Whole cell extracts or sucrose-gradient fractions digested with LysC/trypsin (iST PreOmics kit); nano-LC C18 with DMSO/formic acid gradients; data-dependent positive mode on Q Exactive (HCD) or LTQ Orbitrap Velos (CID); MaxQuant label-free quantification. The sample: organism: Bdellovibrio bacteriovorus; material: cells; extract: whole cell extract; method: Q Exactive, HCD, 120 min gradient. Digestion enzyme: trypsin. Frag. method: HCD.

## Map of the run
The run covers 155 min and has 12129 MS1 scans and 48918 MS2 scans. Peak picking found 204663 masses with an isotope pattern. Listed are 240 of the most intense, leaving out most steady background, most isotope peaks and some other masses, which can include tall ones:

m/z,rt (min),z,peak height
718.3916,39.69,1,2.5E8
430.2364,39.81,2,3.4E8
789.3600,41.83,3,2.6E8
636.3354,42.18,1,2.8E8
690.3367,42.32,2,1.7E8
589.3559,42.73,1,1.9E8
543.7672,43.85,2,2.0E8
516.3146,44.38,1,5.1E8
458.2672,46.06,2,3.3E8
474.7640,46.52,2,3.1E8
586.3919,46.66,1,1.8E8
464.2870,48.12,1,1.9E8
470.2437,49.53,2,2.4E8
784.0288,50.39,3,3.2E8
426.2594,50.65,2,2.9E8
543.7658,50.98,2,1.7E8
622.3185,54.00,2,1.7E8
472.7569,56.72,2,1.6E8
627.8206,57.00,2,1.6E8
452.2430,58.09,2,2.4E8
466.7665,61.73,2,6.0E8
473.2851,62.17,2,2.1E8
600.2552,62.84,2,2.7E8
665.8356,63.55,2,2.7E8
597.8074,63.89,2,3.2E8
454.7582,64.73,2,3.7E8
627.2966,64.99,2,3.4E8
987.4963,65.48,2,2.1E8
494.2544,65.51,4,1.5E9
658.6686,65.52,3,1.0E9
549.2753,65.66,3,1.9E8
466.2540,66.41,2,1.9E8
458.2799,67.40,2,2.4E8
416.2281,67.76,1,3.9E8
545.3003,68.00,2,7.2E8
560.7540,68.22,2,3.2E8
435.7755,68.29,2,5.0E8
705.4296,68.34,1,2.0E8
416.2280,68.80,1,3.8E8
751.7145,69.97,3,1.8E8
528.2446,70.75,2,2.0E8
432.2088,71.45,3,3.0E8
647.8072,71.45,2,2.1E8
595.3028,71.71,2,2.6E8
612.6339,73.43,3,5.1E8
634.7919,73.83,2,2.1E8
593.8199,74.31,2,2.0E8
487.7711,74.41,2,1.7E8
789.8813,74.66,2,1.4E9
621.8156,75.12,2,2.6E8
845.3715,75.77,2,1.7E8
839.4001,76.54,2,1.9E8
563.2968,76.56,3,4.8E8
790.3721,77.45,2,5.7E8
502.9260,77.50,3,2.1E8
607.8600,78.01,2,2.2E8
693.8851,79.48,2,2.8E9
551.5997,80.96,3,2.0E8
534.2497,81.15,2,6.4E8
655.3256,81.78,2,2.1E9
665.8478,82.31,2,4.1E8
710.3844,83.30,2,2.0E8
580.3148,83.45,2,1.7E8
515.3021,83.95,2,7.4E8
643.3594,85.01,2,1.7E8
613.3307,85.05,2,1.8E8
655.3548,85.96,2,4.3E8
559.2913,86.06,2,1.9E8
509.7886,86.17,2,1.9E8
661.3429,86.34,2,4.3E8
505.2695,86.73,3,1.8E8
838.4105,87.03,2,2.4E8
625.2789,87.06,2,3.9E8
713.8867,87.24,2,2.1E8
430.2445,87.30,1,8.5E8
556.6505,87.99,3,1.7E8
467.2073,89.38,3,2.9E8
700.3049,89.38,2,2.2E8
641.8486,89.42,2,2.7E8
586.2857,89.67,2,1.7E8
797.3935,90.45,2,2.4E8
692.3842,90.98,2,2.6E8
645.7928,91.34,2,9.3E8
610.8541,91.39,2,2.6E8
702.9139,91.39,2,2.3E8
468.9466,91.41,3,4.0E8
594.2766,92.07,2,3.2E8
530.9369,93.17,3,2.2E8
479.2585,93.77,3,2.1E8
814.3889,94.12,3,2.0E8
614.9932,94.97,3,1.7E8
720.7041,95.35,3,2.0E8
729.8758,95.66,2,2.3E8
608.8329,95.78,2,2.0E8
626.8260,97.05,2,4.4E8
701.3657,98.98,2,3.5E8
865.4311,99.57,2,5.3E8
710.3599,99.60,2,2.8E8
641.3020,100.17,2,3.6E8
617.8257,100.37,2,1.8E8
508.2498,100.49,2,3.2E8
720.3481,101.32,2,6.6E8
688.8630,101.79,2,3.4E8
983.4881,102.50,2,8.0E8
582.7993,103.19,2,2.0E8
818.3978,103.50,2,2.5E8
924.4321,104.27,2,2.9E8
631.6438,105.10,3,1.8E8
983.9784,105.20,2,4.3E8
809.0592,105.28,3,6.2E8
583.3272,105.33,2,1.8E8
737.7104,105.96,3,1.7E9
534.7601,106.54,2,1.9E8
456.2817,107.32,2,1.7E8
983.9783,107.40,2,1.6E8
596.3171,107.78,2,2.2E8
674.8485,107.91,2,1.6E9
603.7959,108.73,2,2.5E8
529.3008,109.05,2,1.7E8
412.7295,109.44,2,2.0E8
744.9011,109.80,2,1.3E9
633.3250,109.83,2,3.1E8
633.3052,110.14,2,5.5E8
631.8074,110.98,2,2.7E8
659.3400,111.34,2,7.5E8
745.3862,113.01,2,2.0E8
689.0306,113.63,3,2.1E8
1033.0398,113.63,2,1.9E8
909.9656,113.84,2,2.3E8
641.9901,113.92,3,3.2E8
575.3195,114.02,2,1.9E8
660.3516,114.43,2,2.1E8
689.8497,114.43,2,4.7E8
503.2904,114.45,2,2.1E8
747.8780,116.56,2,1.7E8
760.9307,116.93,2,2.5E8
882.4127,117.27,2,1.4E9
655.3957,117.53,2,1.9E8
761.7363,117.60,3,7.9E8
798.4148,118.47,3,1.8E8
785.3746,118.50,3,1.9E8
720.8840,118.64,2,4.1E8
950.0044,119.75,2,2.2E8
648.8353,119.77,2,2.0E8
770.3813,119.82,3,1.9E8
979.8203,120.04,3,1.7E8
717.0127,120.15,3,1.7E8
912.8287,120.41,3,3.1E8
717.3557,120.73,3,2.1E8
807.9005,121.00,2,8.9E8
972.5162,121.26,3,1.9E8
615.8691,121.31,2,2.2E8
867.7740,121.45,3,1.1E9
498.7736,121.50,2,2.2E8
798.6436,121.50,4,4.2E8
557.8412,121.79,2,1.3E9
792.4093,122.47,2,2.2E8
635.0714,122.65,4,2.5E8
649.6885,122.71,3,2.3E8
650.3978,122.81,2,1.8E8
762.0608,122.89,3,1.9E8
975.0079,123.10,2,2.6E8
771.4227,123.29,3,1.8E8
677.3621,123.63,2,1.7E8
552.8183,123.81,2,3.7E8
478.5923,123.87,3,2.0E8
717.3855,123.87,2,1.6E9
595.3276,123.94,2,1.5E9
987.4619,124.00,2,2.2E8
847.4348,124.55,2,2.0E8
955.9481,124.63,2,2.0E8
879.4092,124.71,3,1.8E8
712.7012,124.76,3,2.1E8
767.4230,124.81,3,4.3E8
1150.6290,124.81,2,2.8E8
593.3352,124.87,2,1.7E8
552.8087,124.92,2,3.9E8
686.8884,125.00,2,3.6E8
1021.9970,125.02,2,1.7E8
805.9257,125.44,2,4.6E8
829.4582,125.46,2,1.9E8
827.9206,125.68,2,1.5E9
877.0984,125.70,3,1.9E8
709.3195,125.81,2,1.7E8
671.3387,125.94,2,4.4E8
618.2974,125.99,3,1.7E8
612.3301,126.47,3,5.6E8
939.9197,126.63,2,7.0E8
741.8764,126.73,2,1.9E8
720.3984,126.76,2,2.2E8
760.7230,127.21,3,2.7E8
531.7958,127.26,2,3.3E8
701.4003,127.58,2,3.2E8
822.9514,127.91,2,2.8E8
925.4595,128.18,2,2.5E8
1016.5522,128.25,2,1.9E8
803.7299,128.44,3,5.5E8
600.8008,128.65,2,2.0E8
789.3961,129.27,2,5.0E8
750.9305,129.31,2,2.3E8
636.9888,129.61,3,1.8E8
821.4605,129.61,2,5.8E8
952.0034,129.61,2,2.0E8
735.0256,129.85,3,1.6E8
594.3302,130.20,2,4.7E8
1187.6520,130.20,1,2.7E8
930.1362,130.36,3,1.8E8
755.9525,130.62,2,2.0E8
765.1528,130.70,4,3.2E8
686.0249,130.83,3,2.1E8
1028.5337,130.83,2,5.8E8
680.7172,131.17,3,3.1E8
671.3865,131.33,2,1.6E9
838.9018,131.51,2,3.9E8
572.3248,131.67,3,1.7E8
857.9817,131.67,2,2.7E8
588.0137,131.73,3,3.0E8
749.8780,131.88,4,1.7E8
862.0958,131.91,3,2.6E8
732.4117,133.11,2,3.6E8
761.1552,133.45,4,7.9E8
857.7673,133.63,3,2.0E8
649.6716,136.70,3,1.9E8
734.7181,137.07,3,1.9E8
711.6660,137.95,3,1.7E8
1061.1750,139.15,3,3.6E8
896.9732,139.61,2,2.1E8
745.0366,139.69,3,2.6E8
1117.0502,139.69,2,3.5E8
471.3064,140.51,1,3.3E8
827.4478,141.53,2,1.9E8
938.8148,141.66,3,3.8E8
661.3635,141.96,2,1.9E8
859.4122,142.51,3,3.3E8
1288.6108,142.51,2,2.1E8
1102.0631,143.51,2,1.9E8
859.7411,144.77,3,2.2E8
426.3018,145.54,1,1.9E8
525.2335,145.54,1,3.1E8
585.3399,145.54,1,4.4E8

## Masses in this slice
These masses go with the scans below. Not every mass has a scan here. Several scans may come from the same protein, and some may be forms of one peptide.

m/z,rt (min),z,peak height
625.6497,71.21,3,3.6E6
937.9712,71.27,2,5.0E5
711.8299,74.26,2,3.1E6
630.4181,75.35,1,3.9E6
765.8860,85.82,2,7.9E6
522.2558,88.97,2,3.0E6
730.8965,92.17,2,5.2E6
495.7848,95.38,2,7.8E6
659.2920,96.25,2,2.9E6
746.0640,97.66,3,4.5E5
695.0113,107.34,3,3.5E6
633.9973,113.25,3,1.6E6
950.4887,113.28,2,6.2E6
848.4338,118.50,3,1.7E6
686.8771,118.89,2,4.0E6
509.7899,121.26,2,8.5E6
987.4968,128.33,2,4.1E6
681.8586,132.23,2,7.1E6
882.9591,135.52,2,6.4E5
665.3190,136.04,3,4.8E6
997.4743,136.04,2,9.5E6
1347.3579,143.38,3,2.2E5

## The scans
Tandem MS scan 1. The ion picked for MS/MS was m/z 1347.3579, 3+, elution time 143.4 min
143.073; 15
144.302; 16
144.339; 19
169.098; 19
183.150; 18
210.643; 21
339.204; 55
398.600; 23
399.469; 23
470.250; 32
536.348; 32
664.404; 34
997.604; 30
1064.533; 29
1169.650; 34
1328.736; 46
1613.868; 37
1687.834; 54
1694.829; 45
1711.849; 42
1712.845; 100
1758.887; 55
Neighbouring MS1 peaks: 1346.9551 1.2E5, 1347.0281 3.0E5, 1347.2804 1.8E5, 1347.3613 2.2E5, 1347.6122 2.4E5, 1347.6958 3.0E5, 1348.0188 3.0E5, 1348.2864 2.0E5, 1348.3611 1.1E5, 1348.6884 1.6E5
Call: AHEGFNLVDATWGLTVPLQMVAGESSSATAYGLGAYIIK as its M+2 isotope, probability 55%
From: Uncharacterized protein (Bd2391, Q6MKJ7), if the peptide is right
Fragment assignments: 1712.85 -> b16 iso1; 1758.89 -> y18; 339.20 -> int PLQ; 1687.83 -> y17; 1694.83 -> b16-NH3; 1711.85 -> b16; 1169.65 -> y11; 664.40 -> y6; 536.35 -> y4

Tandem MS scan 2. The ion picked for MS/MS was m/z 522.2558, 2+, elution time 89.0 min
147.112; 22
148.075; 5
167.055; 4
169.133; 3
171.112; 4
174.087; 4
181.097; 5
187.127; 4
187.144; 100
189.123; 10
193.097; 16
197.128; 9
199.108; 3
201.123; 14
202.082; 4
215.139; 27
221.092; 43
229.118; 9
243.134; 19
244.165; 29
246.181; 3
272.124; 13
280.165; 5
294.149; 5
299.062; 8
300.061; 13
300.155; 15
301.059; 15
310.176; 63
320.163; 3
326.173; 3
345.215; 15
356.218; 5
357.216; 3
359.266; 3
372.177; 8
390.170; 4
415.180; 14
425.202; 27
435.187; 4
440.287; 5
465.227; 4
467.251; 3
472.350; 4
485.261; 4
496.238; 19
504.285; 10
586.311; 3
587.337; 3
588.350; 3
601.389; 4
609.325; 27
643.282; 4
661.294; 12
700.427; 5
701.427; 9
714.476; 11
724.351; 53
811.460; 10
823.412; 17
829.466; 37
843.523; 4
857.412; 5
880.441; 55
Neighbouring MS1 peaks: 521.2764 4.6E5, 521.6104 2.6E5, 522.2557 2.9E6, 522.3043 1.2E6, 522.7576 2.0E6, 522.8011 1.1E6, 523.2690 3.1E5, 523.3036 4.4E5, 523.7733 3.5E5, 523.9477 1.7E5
Call: YGVDLADYK, probability 99%
From: Uncharacterized protein (Bd2391, Q6MKJ7)
Fragment assignments: 310.18 -> y2; 880.44 -> y8; 724.35 -> y6; 221.09 -> b2; 609.33 -> y5; 425.20 -> y3; 147.11 -> y1; 496.24 -> y4; 823.41 -> y7; 193.10 -> a2; 300.16 -> int DLA; 415.18 -> int DLAD; 272.12 -> int GVD; 435.19 -> b4; 320.16 -> b3

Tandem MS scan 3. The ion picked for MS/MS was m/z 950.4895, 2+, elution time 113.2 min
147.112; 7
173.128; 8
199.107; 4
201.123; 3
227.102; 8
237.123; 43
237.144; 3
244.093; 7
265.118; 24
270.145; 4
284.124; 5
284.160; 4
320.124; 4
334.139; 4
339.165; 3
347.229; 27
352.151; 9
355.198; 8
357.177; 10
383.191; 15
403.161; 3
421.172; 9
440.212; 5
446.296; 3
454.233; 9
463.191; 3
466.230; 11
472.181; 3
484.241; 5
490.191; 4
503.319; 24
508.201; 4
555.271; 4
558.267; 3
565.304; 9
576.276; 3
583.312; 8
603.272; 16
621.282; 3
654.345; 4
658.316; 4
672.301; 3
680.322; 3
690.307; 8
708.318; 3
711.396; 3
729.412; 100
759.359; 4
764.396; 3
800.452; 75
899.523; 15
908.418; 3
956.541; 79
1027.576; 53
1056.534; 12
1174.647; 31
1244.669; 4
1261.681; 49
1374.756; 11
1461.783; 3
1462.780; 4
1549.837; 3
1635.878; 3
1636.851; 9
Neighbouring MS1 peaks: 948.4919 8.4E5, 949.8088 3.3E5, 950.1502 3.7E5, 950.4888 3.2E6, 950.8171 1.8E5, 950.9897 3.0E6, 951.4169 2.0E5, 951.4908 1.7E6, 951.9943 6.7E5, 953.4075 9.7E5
Call: TYSSSLSFAGVAPEGVTVK, probability 99%
From: Uncharacterized protein (Bd2391, Q6MKJ7)
Fragment assignments: 729.41 -> y7; 956.54 -> y10; 800.45 -> y8; 1027.58 -> y11; 1261.68 -> y13; 237.12 -> a2; 1174.65 -> y12; 347.23 -> y3; 265.12 -> b2; 503.32 -> y5; 383.19 -> int PEGV; 899.52 -> y9; 1374.76 -> y14; 352.15 -> b3; 421.17 -> b4-H2O; 583.31 -> int PEGVTV; 227.10 -> int PE; 173.13 -> int SL-CO; 147.11 -> y1; 284.12 -> int PEG; 484.24 -> int PEGVT; 1462.78 -> y15 iso1; 199.11 -> int PE-CO; 334.14 -> b3-H2O; 508.20 -> b5-H2O; 621.28 -> b6-H2O; 201.12 -> int SL; 711.40 -> y7-H2O; 1461.78 -> y15; 446.30 -> y4; 708.32 -> b7-H2O

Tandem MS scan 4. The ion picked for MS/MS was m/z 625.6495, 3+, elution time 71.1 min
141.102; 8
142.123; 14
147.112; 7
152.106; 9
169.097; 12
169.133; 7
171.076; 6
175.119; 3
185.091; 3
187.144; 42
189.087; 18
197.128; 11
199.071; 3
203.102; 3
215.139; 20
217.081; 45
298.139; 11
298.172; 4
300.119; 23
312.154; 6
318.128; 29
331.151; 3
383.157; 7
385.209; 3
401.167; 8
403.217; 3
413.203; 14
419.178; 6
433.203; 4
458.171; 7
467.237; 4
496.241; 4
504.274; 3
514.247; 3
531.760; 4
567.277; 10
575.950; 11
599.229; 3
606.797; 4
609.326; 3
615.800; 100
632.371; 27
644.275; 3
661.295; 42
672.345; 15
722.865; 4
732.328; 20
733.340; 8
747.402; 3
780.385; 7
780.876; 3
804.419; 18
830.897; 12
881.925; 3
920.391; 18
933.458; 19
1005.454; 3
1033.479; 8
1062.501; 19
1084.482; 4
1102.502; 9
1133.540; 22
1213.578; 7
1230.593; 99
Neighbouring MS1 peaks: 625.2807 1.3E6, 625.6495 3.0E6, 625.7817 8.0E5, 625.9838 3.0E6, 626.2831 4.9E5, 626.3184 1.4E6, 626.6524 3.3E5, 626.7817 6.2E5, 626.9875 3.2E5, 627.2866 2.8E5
Call: LTTDTLPAEEGDLRSEK, probability 99%
From: Uncharacterized protein (Bd2391, Q6MKJ7)
Fragment assignments: 615.80 -> y11++; 1230.59 -> y11; 217.08 -> int TD; 187.14 -> a2; 318.13 -> int TTD; 632.37 -> y5; 300.12 -> int TTD-H2O; 1133.54 -> y10; 215.14 -> b2; 1062.50 -> y9; 933.46 -> y8; 189.09 -> int TD-CO; 804.42 -> y7; 672.35 -> y12++; 413.20 -> b4-H2O; 830.90 -> y15++; 169.10 -> int PA; 197.13 -> b2-H2O; 298.14 -> int PAE; 567.28 -> y10++; 141.10 -> int PA-CO; 780.39 -> y14++; 147.11 -> y1; 1213.58 -> y11-NH3; 419.18 -> int TTDT; 722.87 -> y13++; 531.76 -> y9++; 606.80 -> y11-H2O++; 467.24 -> y8++; 298.17 -> b3-H2O; 599.23 -> int PAEEGD; 203.10 -> int TT; 747.40 -> y6; 514.25 -> b5-H2O; 185.09 -> int TT-H2O; 199.07 -> int TD-H2O

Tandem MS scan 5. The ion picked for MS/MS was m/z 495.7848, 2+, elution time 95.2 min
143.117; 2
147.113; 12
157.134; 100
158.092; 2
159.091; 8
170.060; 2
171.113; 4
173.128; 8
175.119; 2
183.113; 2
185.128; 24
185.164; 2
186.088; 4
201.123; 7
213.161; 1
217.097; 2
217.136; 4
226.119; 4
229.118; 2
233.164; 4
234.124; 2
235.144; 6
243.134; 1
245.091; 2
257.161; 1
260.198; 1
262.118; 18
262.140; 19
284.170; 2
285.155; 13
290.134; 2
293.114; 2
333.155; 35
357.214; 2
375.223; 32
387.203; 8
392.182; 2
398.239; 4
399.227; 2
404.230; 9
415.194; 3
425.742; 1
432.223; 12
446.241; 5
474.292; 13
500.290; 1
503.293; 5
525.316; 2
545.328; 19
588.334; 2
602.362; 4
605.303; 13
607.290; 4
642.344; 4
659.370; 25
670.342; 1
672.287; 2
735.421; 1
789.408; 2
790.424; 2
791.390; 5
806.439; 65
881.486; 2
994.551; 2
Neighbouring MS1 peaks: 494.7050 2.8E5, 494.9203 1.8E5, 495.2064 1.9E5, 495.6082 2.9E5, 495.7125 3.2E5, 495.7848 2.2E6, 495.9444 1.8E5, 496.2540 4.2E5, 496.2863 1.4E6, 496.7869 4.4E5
Call: AIFNAVLDK, probability 99%
From: Uncharacterized protein (Bd2391, Q6MKJ7)
Fragment assignments: 157.13 -> a2; 806.44 -> y7; 333.16 -> int FNA; 375.22 -> y3; 659.37 -> y6; 185.13 -> b2; 545.33 -> y5; 262.14 -> y2; 262.12 -> int FN; 285.16 -> int NAV; 474.29 -> y4; 432.22 -> int FNAV; 147.11 -> y1; 201.12 -> int LD-CO; 446.24 -> b4; 642.34 -> y6-NH3; 398.24 -> int NAVL; 186.09 -> int NA; 171.11 -> int AV; 789.41 -> y7-NH3; 185.16 -> int VL-CO; 143.12 -> int AV-CO; 229.12 -> int LD; 158.09 -> int NA-CO; 357.21 -> y3-H2O; 234.12 -> int FN-CO; 213.16 -> int VL

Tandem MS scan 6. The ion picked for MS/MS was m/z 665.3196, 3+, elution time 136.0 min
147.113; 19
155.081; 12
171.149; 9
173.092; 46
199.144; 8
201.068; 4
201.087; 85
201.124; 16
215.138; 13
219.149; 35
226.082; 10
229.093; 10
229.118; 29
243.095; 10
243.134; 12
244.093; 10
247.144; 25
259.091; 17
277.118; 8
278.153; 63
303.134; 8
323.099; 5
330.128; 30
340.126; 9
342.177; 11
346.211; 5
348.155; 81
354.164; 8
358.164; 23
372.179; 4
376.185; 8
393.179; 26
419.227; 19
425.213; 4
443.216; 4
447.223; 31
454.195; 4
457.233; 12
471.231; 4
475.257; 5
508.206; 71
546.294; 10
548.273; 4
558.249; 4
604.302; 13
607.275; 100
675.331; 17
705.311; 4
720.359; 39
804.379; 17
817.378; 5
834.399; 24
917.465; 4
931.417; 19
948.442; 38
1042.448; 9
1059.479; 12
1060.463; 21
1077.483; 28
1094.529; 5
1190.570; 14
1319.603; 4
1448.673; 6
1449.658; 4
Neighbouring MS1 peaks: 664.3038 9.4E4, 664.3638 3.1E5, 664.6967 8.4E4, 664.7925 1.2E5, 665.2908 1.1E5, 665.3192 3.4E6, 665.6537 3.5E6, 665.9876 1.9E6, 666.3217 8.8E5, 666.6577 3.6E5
Call: AEFVVEEIENNLVDDMK, probability 99%
From: Uncharacterized protein (Bd2391, Q6MKJ7)
Fragment assignments: 607.28 -> y5; 201.09 -> b2; 348.16 -> b3; 508.21 -> y4; 278.15 -> y2; 173.09 -> a2; 720.36 -> y6; 948.44 -> y8; 219.15 -> int FV-CO; 447.22 -> b4; 330.13 -> int VDD; 229.12 -> int VE; 1077.48 -> y9; 393.18 -> y3; 247.14 -> int FV; 834.40 -> y7; 1060.46 -> y9-NH3; 931.42 -> y8-NH3; 147.11 -> y1; 419.23 -> a4; 804.38 -> b7; 675.33 -> b6; 259.09 -> int EE; 201.12 -> int VE-CO; 1190.57 -> y10; 215.14 -> int EI-CO; 243.13 -> int EI; 1059.48 -> y9-H2O; 342.18 -> int NNL; 546.29 -> b5; 226.08 -> int EN-H2O; 229.09 -> int NN; 244.09 -> int EN; 171.15 -> int VV-CO; 277.12 -> int EF; 199.14 -> int VV; 376.19 -> int EFV; 475.26 -> int EFVV; 346.21 -> int FVV; 817.38 -> y7-NH3; 917.47 -> b8; 443.22 -> int LVDD; 1319.60 -> y11

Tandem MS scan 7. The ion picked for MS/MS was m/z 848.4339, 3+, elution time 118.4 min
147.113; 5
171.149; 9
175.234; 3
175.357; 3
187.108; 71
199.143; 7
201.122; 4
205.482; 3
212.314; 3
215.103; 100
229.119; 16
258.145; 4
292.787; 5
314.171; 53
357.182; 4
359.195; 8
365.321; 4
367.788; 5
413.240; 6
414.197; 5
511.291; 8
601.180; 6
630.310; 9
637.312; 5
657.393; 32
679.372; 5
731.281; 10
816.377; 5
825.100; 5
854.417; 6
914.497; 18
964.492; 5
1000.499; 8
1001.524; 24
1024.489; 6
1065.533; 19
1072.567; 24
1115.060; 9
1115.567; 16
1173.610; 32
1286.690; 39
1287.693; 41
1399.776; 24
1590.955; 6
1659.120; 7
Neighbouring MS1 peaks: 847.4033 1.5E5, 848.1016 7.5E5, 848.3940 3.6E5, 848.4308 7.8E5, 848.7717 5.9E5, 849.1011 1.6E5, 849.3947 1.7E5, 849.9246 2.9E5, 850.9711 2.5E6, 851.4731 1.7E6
Call: DVVVSDDGENLILTASGAEPVDAKK as its M+1 isotope, probability 99%
From: Uncharacterized protein (Bd2391, Q6MKJ7)
Fragment assignments: 215.10 -> b2; 187.11 -> a2; 314.17 -> b3; 1287.69 -> y13 iso1; 1286.69 -> y13; 657.39 -> y6; 1173.61 -> y12; 1001.52 -> y10; 1399.78 -> y14; 1072.57 -> y11; 1065.53 -> y21++; 914.50 -> y9; 1115.57 -> y22++ iso1; 171.15 -> int VV-CO; 1115.06 -> y22++; 511.29 -> int PVDAK; 199.14 -> int VV; 413.24 -> b4; 414.20 -> int GENL; 964.49 -> y19++; 147.11 -> y1

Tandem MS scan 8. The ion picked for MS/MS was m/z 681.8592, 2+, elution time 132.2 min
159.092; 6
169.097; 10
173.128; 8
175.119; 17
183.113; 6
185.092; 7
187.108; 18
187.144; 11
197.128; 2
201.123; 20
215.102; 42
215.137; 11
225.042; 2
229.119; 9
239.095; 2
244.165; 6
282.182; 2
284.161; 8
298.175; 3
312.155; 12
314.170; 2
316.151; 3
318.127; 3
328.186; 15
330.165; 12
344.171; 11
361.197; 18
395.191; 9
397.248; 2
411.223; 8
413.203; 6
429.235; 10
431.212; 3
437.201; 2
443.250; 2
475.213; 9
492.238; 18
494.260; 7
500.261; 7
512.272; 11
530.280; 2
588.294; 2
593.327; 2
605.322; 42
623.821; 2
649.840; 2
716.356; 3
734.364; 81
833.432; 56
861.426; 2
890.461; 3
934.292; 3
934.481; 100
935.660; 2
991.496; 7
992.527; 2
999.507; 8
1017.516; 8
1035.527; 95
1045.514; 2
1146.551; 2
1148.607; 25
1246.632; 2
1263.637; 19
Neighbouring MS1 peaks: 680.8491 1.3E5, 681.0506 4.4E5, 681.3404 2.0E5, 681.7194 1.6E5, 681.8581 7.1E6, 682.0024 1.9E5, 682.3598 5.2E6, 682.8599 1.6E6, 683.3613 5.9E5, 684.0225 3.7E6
Call: VDLTTVELMWR, probability 99%
From: Uncharacterized protein (Bd2391, Q6MKJ7)
Fragment assignments: 934.48 -> y7; 1035.53 -> y8; 734.36 -> y5; 833.43 -> y6; 605.32 -> y4; 215.10 -> b2; 1148.61 -> y9; 201.12 -> int TV; 1263.64 -> y10; 492.24 -> y3; 361.20 -> y2; 187.11 -> a2; 175.12 -> y1; 328.19 -> b3; 312.16 -> int DLT-H2O; 330.17 -> int DLT; 512.27 -> b5-H2O; 344.17 -> y2-NH3; 187.14 -> int LT-CO; 215.14 -> int LT; 429.24 -> b4; 229.12 -> int DL; 475.21 -> y3-NH3; 411.22 -> b4-H2O; 173.13 -> int TV-CO; 1017.52 -> y8-H2O; 183.11 -> int TV-H2O; 159.09 -> Imm-W; 431.21 -> int LMW; 318.13 -> int MW; 716.36 -> y5-H2O; 197.13 -> int LT-H2O; 443.25 -> int TVEL; 530.28 -> b5; 588.29 -> y4-NH3

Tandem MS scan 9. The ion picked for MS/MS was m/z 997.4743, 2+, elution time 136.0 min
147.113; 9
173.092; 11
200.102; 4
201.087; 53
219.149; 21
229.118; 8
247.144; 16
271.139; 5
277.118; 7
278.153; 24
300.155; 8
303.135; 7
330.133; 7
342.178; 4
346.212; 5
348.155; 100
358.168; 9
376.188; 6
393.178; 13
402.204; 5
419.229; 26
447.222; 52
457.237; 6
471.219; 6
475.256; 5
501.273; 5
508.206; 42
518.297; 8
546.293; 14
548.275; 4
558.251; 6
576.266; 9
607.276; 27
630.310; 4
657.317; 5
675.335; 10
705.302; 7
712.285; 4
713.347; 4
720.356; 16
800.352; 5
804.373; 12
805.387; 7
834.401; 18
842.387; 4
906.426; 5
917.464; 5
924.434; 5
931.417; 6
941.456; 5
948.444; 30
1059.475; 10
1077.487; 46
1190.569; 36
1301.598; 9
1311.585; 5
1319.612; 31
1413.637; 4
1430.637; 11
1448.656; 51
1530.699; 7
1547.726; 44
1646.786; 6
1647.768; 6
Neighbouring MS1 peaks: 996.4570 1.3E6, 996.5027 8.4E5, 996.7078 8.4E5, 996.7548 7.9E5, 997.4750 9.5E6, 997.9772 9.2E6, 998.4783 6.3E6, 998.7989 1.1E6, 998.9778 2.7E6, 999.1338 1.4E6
Same neutral mass as scan 6, in a different charge state and at about the same time. Recurring here: that scan's y4, y5, y6, y7, y8, y9, y10 and y11.
Call: AEFVVEEIENNLVDDMK, probability 99%
From: Uncharacterized protein (Bd2391, Q6MKJ7)
Fragment assignments: 348.16 -> b3; 201.09 -> b2; 447.22 -> b4; 1448.66 -> y12; 1077.49 -> y9; 1547.73 -> y13; 508.21 -> y4; 1190.57 -> y10; 1319.61 -> y11; 948.44 -> y8; 607.28 -> y5; 419.23 -> a4; 278.15 -> y2; 219.15 -> int FV-CO; 834.40 -> y7; 247.14 -> int FV; 720.36 -> y6; 546.29 -> b5; 393.18 -> y3; 804.37 -> b7; 173.09 -> a2; 1430.64 -> y12-H2O; 675.34 -> b6; 1059.48 -> y9-H2O; 1301.60 -> y11-H2O; 147.11 -> y1; 229.12 -> int VE; 518.30 -> a5; 277.12 -> int EF; 1530.70 -> y13-NH3; 471.22 -> int IENN; 376.19 -> int EFV; 1646.79 -> y14; 931.42 -> y8-NH3; 917.46 -> b8; 475.26 -> int EFVV; 346.21 -> int FVV; 657.32 -> b6-H2O; 342.18 -> int NNL

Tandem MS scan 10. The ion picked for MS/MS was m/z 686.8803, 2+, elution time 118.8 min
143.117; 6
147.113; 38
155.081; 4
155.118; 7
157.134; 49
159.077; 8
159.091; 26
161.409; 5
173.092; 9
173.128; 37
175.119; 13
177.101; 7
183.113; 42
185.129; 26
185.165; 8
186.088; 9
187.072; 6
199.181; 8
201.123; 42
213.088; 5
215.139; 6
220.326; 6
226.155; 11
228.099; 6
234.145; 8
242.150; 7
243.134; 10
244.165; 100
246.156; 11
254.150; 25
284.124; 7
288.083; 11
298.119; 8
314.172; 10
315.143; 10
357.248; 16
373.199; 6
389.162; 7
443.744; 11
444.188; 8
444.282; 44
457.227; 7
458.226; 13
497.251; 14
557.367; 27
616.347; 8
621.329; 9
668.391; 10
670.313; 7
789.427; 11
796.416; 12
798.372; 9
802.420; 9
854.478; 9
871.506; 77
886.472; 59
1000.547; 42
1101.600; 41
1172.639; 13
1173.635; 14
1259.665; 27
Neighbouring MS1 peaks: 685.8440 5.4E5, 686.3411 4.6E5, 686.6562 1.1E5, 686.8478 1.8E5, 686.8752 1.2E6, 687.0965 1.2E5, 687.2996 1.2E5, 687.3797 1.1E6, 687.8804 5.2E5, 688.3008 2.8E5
Call: LSATEWQISLPK, probability 99%
From: Uncharacterized protein (Bd2391, Q6MKJ7)
Fragment assignments: 244.17 -> y2; 871.51 -> y7; 444.28 -> y4; 201.12 -> b2; 1000.55 -> y8; 183.11 -> b2-H2O; 1101.60 -> y9; 147.11 -> y1; 173.13 -> a2; 1259.67 -> y11; 557.37 -> y5; 159.09 -> Imm-W; 254.15 -> b3-H2O; 357.25 -> y3; 1173.64 -> y10 iso1; 1172.64 -> y10; 226.16 -> y2-H2O; 315.14 -> int WQ; 668.39 -> y6-NH3; 173.09 -> int AT; 798.37 -> b7-H2O; 854.48 -> y7-NH3; 621.33 -> y11-H2O++; 444.19 -> int EWQ; 159.08 -> int SA; 242.15 -> int QI; 670.31 -> b6-H2O; 155.08 -> int AT-H2O

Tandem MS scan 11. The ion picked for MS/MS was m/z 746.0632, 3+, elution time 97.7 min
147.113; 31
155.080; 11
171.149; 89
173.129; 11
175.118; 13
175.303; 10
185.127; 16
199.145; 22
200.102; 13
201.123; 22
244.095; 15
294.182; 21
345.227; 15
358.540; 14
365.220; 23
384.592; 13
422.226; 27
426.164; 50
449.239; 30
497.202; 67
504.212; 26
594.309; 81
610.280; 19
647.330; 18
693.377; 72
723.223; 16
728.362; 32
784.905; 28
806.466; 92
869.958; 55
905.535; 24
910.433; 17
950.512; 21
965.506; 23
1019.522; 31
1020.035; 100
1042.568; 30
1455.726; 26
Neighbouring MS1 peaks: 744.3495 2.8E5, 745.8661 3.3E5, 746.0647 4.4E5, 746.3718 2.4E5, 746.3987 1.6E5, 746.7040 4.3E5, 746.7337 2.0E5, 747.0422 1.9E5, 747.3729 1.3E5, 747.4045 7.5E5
Call: VVGNQGIIYLNDRSENVAFK, probability 90%
From: Uncharacterized protein (Bd2391, Q6MKJ7)
Fragment assignments: 171.15 -> a2; 869.96 -> y15++; 728.36 -> y12++; 1019.52 -> y18++; 147.11 -> y1; 784.91 -> y13++; 1455.73 -> y12; 365.22 -> y3; 199.15 -> b2; 950.51 -> y8; 294.18 -> y2

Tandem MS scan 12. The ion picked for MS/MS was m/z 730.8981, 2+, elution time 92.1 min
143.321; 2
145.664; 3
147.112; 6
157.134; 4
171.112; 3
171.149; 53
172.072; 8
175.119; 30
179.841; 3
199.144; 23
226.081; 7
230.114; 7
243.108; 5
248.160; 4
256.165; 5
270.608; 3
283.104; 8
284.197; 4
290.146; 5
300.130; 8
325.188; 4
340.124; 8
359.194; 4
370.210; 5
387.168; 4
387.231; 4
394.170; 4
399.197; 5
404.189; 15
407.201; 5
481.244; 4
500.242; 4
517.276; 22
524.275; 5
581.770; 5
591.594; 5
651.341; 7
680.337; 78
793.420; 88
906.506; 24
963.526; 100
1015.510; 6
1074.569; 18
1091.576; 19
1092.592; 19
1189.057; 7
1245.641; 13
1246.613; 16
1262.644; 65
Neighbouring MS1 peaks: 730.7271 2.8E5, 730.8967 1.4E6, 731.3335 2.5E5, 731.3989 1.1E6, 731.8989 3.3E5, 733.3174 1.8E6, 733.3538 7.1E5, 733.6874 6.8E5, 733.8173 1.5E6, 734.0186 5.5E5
Call: VVGNQGIIYLNDR, probability 99%
From: Uncharacterized protein (Bd2391, Q6MKJ7)
Fragment assignments: 963.53 -> y8; 793.42 -> y6; 680.34 -> y5; 1262.64 -> y11; 171.15 -> a2; 175.12 -> y1; 906.51 -> y7; 199.14 -> b2; 517.28 -> y4; 1091.58 -> y9; 404.19 -> y3; 172.07 -> int GN; 300.13 -> int GNQ; 651.34 -> b7-NH3; 243.11 -> int NQ; 256.17 -> b3; 370.21 -> b4; 290.15 -> y2; 399.20 -> int VGNQ; 500.24 -> y4-NH3; 481.24 -> b5-NH3; 284.20 -> int GII; 171.11 -> int GI

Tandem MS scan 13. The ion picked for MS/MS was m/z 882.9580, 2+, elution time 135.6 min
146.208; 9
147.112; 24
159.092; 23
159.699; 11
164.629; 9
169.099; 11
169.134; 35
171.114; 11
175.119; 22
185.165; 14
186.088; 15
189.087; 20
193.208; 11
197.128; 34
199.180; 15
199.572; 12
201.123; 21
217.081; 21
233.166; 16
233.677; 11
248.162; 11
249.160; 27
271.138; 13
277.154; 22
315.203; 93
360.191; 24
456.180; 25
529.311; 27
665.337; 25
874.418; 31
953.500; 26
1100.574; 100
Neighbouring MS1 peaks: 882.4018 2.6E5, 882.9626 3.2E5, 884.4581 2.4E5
Call: none found

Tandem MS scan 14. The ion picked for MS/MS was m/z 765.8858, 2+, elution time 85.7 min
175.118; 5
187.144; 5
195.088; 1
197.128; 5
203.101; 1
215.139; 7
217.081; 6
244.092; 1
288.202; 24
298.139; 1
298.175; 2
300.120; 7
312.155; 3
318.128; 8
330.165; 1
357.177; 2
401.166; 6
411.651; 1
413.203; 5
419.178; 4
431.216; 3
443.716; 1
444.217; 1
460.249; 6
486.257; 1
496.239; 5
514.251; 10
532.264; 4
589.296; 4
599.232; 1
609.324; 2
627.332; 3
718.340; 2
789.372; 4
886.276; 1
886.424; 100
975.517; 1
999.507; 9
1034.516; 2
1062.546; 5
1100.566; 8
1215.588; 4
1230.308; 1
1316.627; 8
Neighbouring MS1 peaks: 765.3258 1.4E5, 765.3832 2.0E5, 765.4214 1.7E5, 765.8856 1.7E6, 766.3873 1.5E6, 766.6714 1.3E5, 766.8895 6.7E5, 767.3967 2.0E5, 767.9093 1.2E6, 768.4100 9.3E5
Against scan 4, this peptide measures about 344.17 Da lighter. The peaks in common include scan 4's b2. Shifted by that mass: that scan's y5 to 288.20 (y2 here), y7 to 460.25 (y4 here), y8 to 589.30 (y5 here), y9 to 718.34 (y6 here), y10 to 789.37 (y7 here).
Call: LTTDTLPAEEGDLR, probability 99%
From: Uncharacterized protein (Bd2391, Q6MKJ7)
Fragment assignments: 886.42 -> y8; 288.20 -> y2; 514.25 -> b5-H2O; 999.51 -> y9; 1316.63 -> y12; 318.13 -> int TTD; 1100.57 -> y10; 300.12 -> int TTD-H2O; 215.14 -> b2; 460.25 -> y4; 217.08 -> int TD; 413.20 -> b4-H2O; 197.13 -> b2-H2O; 187.14 -> a2; 175.12 -> y1; 419.18 -> int TTDT; 789.37 -> y7; 1215.59 -> y11; 532.26 -> b5; 589.30 -> y5; 312.16 -> int DTL-H2O; 431.22 -> b4; 627.33 -> b6-H2O; 718.34 -> y6; 298.18 -> b3-H2O; 330.17 -> int DTL; 444.22 -> y8++ iso1; 443.72 -> y8++; 203.10 -> int TT; 298.14 -> int PAE; 599.23 -> int PAEEGD

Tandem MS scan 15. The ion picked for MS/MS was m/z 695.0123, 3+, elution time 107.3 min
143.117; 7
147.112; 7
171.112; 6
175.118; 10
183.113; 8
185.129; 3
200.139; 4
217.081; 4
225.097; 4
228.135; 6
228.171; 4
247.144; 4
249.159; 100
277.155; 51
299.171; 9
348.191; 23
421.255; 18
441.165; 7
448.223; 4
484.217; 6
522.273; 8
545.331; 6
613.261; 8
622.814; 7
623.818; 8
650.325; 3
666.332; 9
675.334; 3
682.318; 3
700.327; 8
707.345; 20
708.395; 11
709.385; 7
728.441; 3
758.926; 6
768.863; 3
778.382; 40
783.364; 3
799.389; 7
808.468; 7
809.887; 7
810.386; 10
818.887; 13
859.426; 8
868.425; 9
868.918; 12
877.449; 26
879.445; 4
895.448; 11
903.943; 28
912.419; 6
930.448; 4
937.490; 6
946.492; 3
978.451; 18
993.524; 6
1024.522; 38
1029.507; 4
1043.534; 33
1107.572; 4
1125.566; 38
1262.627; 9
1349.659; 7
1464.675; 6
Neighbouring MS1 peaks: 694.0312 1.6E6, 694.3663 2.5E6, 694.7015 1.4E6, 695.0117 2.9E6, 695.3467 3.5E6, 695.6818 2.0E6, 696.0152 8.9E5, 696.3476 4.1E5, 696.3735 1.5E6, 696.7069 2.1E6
Call: YLAVTADSHTFVAGNDVFR, probability 99%
From: Uncharacterized protein (Bd2391, Q6MKJ7)
Fragment assignments: 249.16 -> a2; 277.16 -> b2; 778.38 -> y7; 1024.52 -> y9; 1125.57 -> y10; 903.94 -> y17++; 877.45 -> y8; 348.19 -> b3; 707.35 -> y6; 421.26 -> y3; 818.89 -> y15++; 810.39 -> y15-H2O++ iso1; 175.12 -> y1; 666.33 -> y12-H2O++; 868.43 -> y16++; 1262.63 -> y11; 143.12 -> int AV-CO; 622.81 -> y11-H2O++; 809.89 -> y15-H2O++; 1349.66 -> y12; 1464.68 -> y13; 171.11 -> int AV; 228.14 -> int VAG; 225.10 -> int SH; 247.14 -> int FV; 675.33 -> y12++; 650.33 -> y5; 185.13 -> int LA

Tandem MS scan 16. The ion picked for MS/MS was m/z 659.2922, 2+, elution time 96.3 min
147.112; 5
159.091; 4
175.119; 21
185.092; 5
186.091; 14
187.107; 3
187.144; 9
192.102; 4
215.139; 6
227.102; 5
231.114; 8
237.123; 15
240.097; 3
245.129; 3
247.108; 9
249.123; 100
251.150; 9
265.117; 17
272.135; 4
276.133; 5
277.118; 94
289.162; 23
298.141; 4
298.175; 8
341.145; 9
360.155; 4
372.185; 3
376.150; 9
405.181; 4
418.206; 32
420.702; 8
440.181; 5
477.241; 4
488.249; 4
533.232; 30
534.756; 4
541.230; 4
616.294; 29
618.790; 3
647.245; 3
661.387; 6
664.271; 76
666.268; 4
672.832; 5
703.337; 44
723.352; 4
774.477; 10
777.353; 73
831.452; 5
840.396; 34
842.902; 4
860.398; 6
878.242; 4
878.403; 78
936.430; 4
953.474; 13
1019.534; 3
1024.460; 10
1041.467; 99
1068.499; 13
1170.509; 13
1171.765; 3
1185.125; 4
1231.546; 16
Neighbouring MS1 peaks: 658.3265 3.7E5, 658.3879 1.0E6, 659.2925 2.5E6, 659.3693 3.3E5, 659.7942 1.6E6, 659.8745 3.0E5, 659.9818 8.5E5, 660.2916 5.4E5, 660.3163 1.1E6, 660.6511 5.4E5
Call: FEYTLMDENR, probability 99%
From: Uncharacterized protein (Bd2391, Q6MKJ7)
Fragment assignments: 249.12 -> a2; 1041.47 -> y8; 277.12 -> b2; 878.40 -> y7; 664.27 -> y5; 777.35 -> y6; 418.21 -> y3; 533.23 -> y4; 289.16 -> y2; 175.12 -> y1; 265.12 -> int YT; 237.12 -> int YT-CO; 1170.51 -> y9; 247.11 -> int YT-H2O; 187.14 -> int TL-CO; 215.14 -> int TL; 860.40 -> y7-H2O; 440.18 -> b3; 272.14 -> y2-NH3; 541.23 -> b4; 647.25 -> y5-NH3
Probably mixed in: GAFEQTLYDLHSGASPER (3+), giving 276.13 -> b3; 488.25 -> y4; 703.34 -> y7; 840.40 -> y8; 953.47 -> y9

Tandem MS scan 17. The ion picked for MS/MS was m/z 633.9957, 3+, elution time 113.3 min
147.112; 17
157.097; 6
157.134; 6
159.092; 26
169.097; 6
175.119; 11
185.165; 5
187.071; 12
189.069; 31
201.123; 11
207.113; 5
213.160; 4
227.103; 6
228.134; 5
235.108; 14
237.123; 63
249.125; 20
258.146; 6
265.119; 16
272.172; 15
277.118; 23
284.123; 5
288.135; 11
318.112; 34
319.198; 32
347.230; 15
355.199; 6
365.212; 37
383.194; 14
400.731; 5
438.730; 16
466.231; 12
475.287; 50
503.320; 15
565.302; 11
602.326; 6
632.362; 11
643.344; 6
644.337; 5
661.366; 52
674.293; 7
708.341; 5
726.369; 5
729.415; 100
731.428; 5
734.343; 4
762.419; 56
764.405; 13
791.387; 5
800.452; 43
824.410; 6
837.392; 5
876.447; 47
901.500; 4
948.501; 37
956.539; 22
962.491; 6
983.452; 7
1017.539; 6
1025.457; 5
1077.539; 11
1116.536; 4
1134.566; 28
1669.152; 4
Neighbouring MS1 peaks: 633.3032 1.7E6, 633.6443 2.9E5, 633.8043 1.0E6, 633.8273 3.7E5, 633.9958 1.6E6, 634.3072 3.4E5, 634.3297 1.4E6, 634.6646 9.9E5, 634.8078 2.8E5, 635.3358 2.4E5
The same neutral mass as scan 3, at another charge and at about the same time. Shared peaks include scan 3's b2, y1, y3, y5, y7, y8 and y10.
Call: TYSSSLSFAGVAPEGVTVK, probability 90%
From: Uncharacterized protein (Bd2391, Q6MKJ7)
Fragment assignments: 729.42 -> y7; 237.12 -> a2; 800.45 -> y8; 365.21 -> y7++; 956.54 -> y10; 147.11 -> y1; 265.12 -> b2; 503.32 -> y5; 347.23 -> y3; 383.19 -> int PEGV; 632.36 -> y6; 983.45 -> b10-H2O; 258.15 -> int GVT; 400.73 -> y8++; 228.13 -> int AGV; 284.12 -> int PEG
Probably mixed in: MGEWTWGVTAK (2+), giving 189.07 -> b2; 318.11 -> b3; 319.20 -> y3; 475.29 -> y5; 661.37 -> y6; 762.42 -> y7; 948.50 -> y8; 1077.54 -> y9; 1134.57 -> y10

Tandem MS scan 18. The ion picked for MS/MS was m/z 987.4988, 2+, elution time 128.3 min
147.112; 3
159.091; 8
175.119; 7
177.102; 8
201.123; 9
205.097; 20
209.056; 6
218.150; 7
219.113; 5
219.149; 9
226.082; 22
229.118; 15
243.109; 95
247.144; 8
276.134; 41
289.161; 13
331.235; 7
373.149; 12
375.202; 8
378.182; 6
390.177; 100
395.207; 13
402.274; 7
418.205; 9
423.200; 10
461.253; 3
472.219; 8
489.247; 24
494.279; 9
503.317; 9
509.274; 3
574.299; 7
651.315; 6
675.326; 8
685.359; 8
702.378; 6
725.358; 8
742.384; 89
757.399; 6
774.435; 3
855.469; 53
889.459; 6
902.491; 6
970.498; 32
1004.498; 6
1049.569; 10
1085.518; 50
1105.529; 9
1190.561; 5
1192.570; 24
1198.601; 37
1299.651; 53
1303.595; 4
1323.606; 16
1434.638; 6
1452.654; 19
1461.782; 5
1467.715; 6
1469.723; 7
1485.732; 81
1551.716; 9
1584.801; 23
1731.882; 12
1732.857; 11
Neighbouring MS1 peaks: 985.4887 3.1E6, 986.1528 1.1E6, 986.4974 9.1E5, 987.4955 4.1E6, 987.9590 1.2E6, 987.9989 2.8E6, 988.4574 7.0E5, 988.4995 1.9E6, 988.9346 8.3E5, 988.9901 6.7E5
Call: NQFVWTIDDIPAGVENR, probability 90%
From: Uncharacterized protein (Bd2391, Q6MKJ7)
Fragment assignments: 390.18 -> b3; 243.11 -> b2; 742.38 -> y7; 1485.73 -> y13; 1299.65 -> y12; 855.47 -> y8; 1085.52 -> y10; 276.13 -> int QF; 1198.60 -> y11; 970.50 -> y9; 489.25 -> b4; 1584.80 -> y14; 226.08 -> b2-NH3; 229.12 -> int ID; 289.16 -> y2; 373.15 -> b3-NH3; 1731.88 -> y15; 418.21 -> y3; 219.15 -> int FV-CO; 201.12 -> int ID-CO; 247.14 -> int FV; 472.22 -> b4-NH3; 725.36 -> y7-NH3; 675.33 -> b5; 375.20 -> int QFV; 159.09 -> Imm-W; 175.12 -> y1; 574.30 -> y5; 889.46 -> b7; 1467.72 -> y13-H2O; 461.25 -> a4

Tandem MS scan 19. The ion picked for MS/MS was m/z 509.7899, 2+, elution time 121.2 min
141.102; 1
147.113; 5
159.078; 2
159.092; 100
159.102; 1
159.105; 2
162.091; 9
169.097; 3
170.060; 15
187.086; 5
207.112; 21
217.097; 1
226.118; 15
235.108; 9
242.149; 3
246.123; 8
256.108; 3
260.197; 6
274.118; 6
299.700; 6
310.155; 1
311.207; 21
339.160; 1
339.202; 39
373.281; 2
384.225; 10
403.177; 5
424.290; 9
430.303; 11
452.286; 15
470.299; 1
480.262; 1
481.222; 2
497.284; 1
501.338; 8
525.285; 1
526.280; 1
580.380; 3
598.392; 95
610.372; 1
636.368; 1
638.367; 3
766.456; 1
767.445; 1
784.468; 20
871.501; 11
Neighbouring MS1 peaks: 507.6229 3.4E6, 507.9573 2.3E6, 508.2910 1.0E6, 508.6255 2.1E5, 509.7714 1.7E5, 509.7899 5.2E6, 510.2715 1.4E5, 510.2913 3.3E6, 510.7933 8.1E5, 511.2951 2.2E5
Call: FSWPAGLIK, probability 99%
From: Uncharacterized protein (Bd2391, Q6MKJ7)
Fragment assignments: 159.09 -> Imm-W; 598.39 -> y6; 339.20 -> int PAGL; 207.11 -> a2; 784.47 -> y7; 452.29 -> int PAGLI; 226.12 -> int PAG; 871.50 -> y8; 430.30 -> y4; 384.23 -> y7-NH3++; 235.11 -> b2; 501.34 -> y5; 246.12 -> int SW-CO; 299.70 -> y6++; 274.12 -> int SW; 260.20 -> y2; 403.18 -> b3-H2O; 147.11 -> y1; 256.11 -> int SW-H2O; 169.10 -> int PA; 242.15 -> int AGL; 373.28 -> y3; 217.10 -> b2-H2O; 767.45 -> y7-NH3; 141.10 -> int PA-CO

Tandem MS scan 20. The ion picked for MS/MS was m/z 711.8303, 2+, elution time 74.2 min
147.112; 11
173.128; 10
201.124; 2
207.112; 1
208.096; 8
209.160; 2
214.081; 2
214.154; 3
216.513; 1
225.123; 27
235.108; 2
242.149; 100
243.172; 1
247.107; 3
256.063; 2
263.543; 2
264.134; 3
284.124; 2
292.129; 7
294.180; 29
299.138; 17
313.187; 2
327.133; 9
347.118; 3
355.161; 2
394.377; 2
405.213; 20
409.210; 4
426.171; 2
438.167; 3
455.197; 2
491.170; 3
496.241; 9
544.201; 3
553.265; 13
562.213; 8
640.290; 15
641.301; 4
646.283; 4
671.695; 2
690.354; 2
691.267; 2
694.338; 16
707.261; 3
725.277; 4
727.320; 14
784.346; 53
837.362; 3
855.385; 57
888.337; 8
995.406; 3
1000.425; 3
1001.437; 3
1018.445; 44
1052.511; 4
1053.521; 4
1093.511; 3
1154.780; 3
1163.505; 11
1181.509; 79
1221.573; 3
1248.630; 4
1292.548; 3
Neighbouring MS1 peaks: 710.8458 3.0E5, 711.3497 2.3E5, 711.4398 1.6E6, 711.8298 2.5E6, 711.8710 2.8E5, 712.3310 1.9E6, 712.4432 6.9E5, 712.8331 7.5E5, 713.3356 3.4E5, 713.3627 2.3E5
Call: LQYYAGSSGSDFK, probability 99%
From: Uncharacterized protein (Bd2391, Q6MKJ7)
Fragment assignments: 242.15 -> b2; 1181.51 -> y11; 855.39 -> y9; 784.35 -> y8; 1018.45 -> y10; 294.18 -> y2; 225.12 -> b2-NH3; 405.21 -> b3; 299.14 -> int YY-CO; 640.29 -> y6; 727.32 -> y7; 553.27 -> y5; 1163.51 -> y11-H2O; 147.11 -> y1; 327.13 -> int YY; 496.24 -> y4; 292.13 -> int QY; 409.21 -> y3; 646.28 -> y12-H2O++; 214.15 -> a2; 1292.55 -> y12-NH3; 264.13 -> int QY-CO; 837.36 -> y9-H2O; 1000.43 -> y10-H2O; 347.12 -> int SGSD; 355.16 -> y7-H2O++; 235.11 -> int YA; 207.11 -> int YA-CO

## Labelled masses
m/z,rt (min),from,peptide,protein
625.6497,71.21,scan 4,LTTDTLPAEEGDLRSEK,Uncharacterized protein (Q6MKJ7)
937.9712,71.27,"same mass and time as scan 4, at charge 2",LTTDTLPAEEGDLRSEK,Uncharacterized protein (Q6MKJ7)
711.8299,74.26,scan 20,LQYYAGSSGSDFK,Uncharacterized protein (Q6MKJ7)
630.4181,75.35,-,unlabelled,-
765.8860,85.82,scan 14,LTTDTLPAEEGDLR,Uncharacterized protein (Q6MKJ7)
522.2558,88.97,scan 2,YGVDLADYK,Uncharacterized protein (Q6MKJ7)
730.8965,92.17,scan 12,VVGNQGIIYLNDR,Uncharacterized protein (Q6MKJ7)
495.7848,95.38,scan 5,AIFNAVLDK,Uncharacterized protein (Q6MKJ7)
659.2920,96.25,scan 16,FEYTLMDENR,Uncharacterized protein (Q6MKJ7)
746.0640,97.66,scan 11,VVGNQGIIYLNDRSENVAFK,Uncharacterized protein (Q6MKJ7)
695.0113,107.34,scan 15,YLAVTADSHTFVAGNDVFR,Uncharacterized protein (Q6MKJ7)
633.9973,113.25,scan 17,TYSSSLSFAGVAPEGVTVK,Uncharacterized protein (Q6MKJ7)
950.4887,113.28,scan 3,TYSSSLSFAGVAPEGVTVK,Uncharacterized protein (Q6MKJ7)
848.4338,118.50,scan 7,DVVVSDDGENLILTASGAEPVDAKK as its M+1 isotope,Uncharacterized protein (Q6MKJ7)
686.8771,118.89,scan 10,LSATEWQISLPK,Uncharacterized protein (Q6MKJ7)
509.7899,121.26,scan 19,FSWPAGLIK,Uncharacterized protein (Q6MKJ7)
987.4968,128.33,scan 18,NQFVWTIDDIPAGVENR,Uncharacterized protein (Q6MKJ7)
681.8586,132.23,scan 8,VDLTTVELMWR,Uncharacterized protein (Q6MKJ7)
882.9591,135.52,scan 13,unlabelled,-
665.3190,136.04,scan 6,AEFVVEEIENNLVDDMK,Uncharacterized protein (Q6MKJ7)
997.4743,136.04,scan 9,AEFVVEEIENNLVDDMK,Uncharacterized protein (Q6MKJ7)
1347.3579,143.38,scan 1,AHEGFNLVDATWGLTVPLQMVAGESSSATAYGLGAYIIK as its M+2 isotope (uncertain),"Uncharacterized protein (Q6MKJ7), if the peptide is right"

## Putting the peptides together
- Scans 2, 3, 4, 5, 6, 7, 8, 9, 10, 11, 12, 14, 15, 16, 17, 18, 19 and 20: 16 peptides of Uncharacterized protein (Bd2391, Q6MKJ7). These scans cover residues 45-54, 85-93, 106-114, 119-152, 206-225, 247-271, 275-286, 328-346, 362-378, 380-398, 461-471, 527-539 and 562-570 of its 592 residues. Scan 1 may belong here too.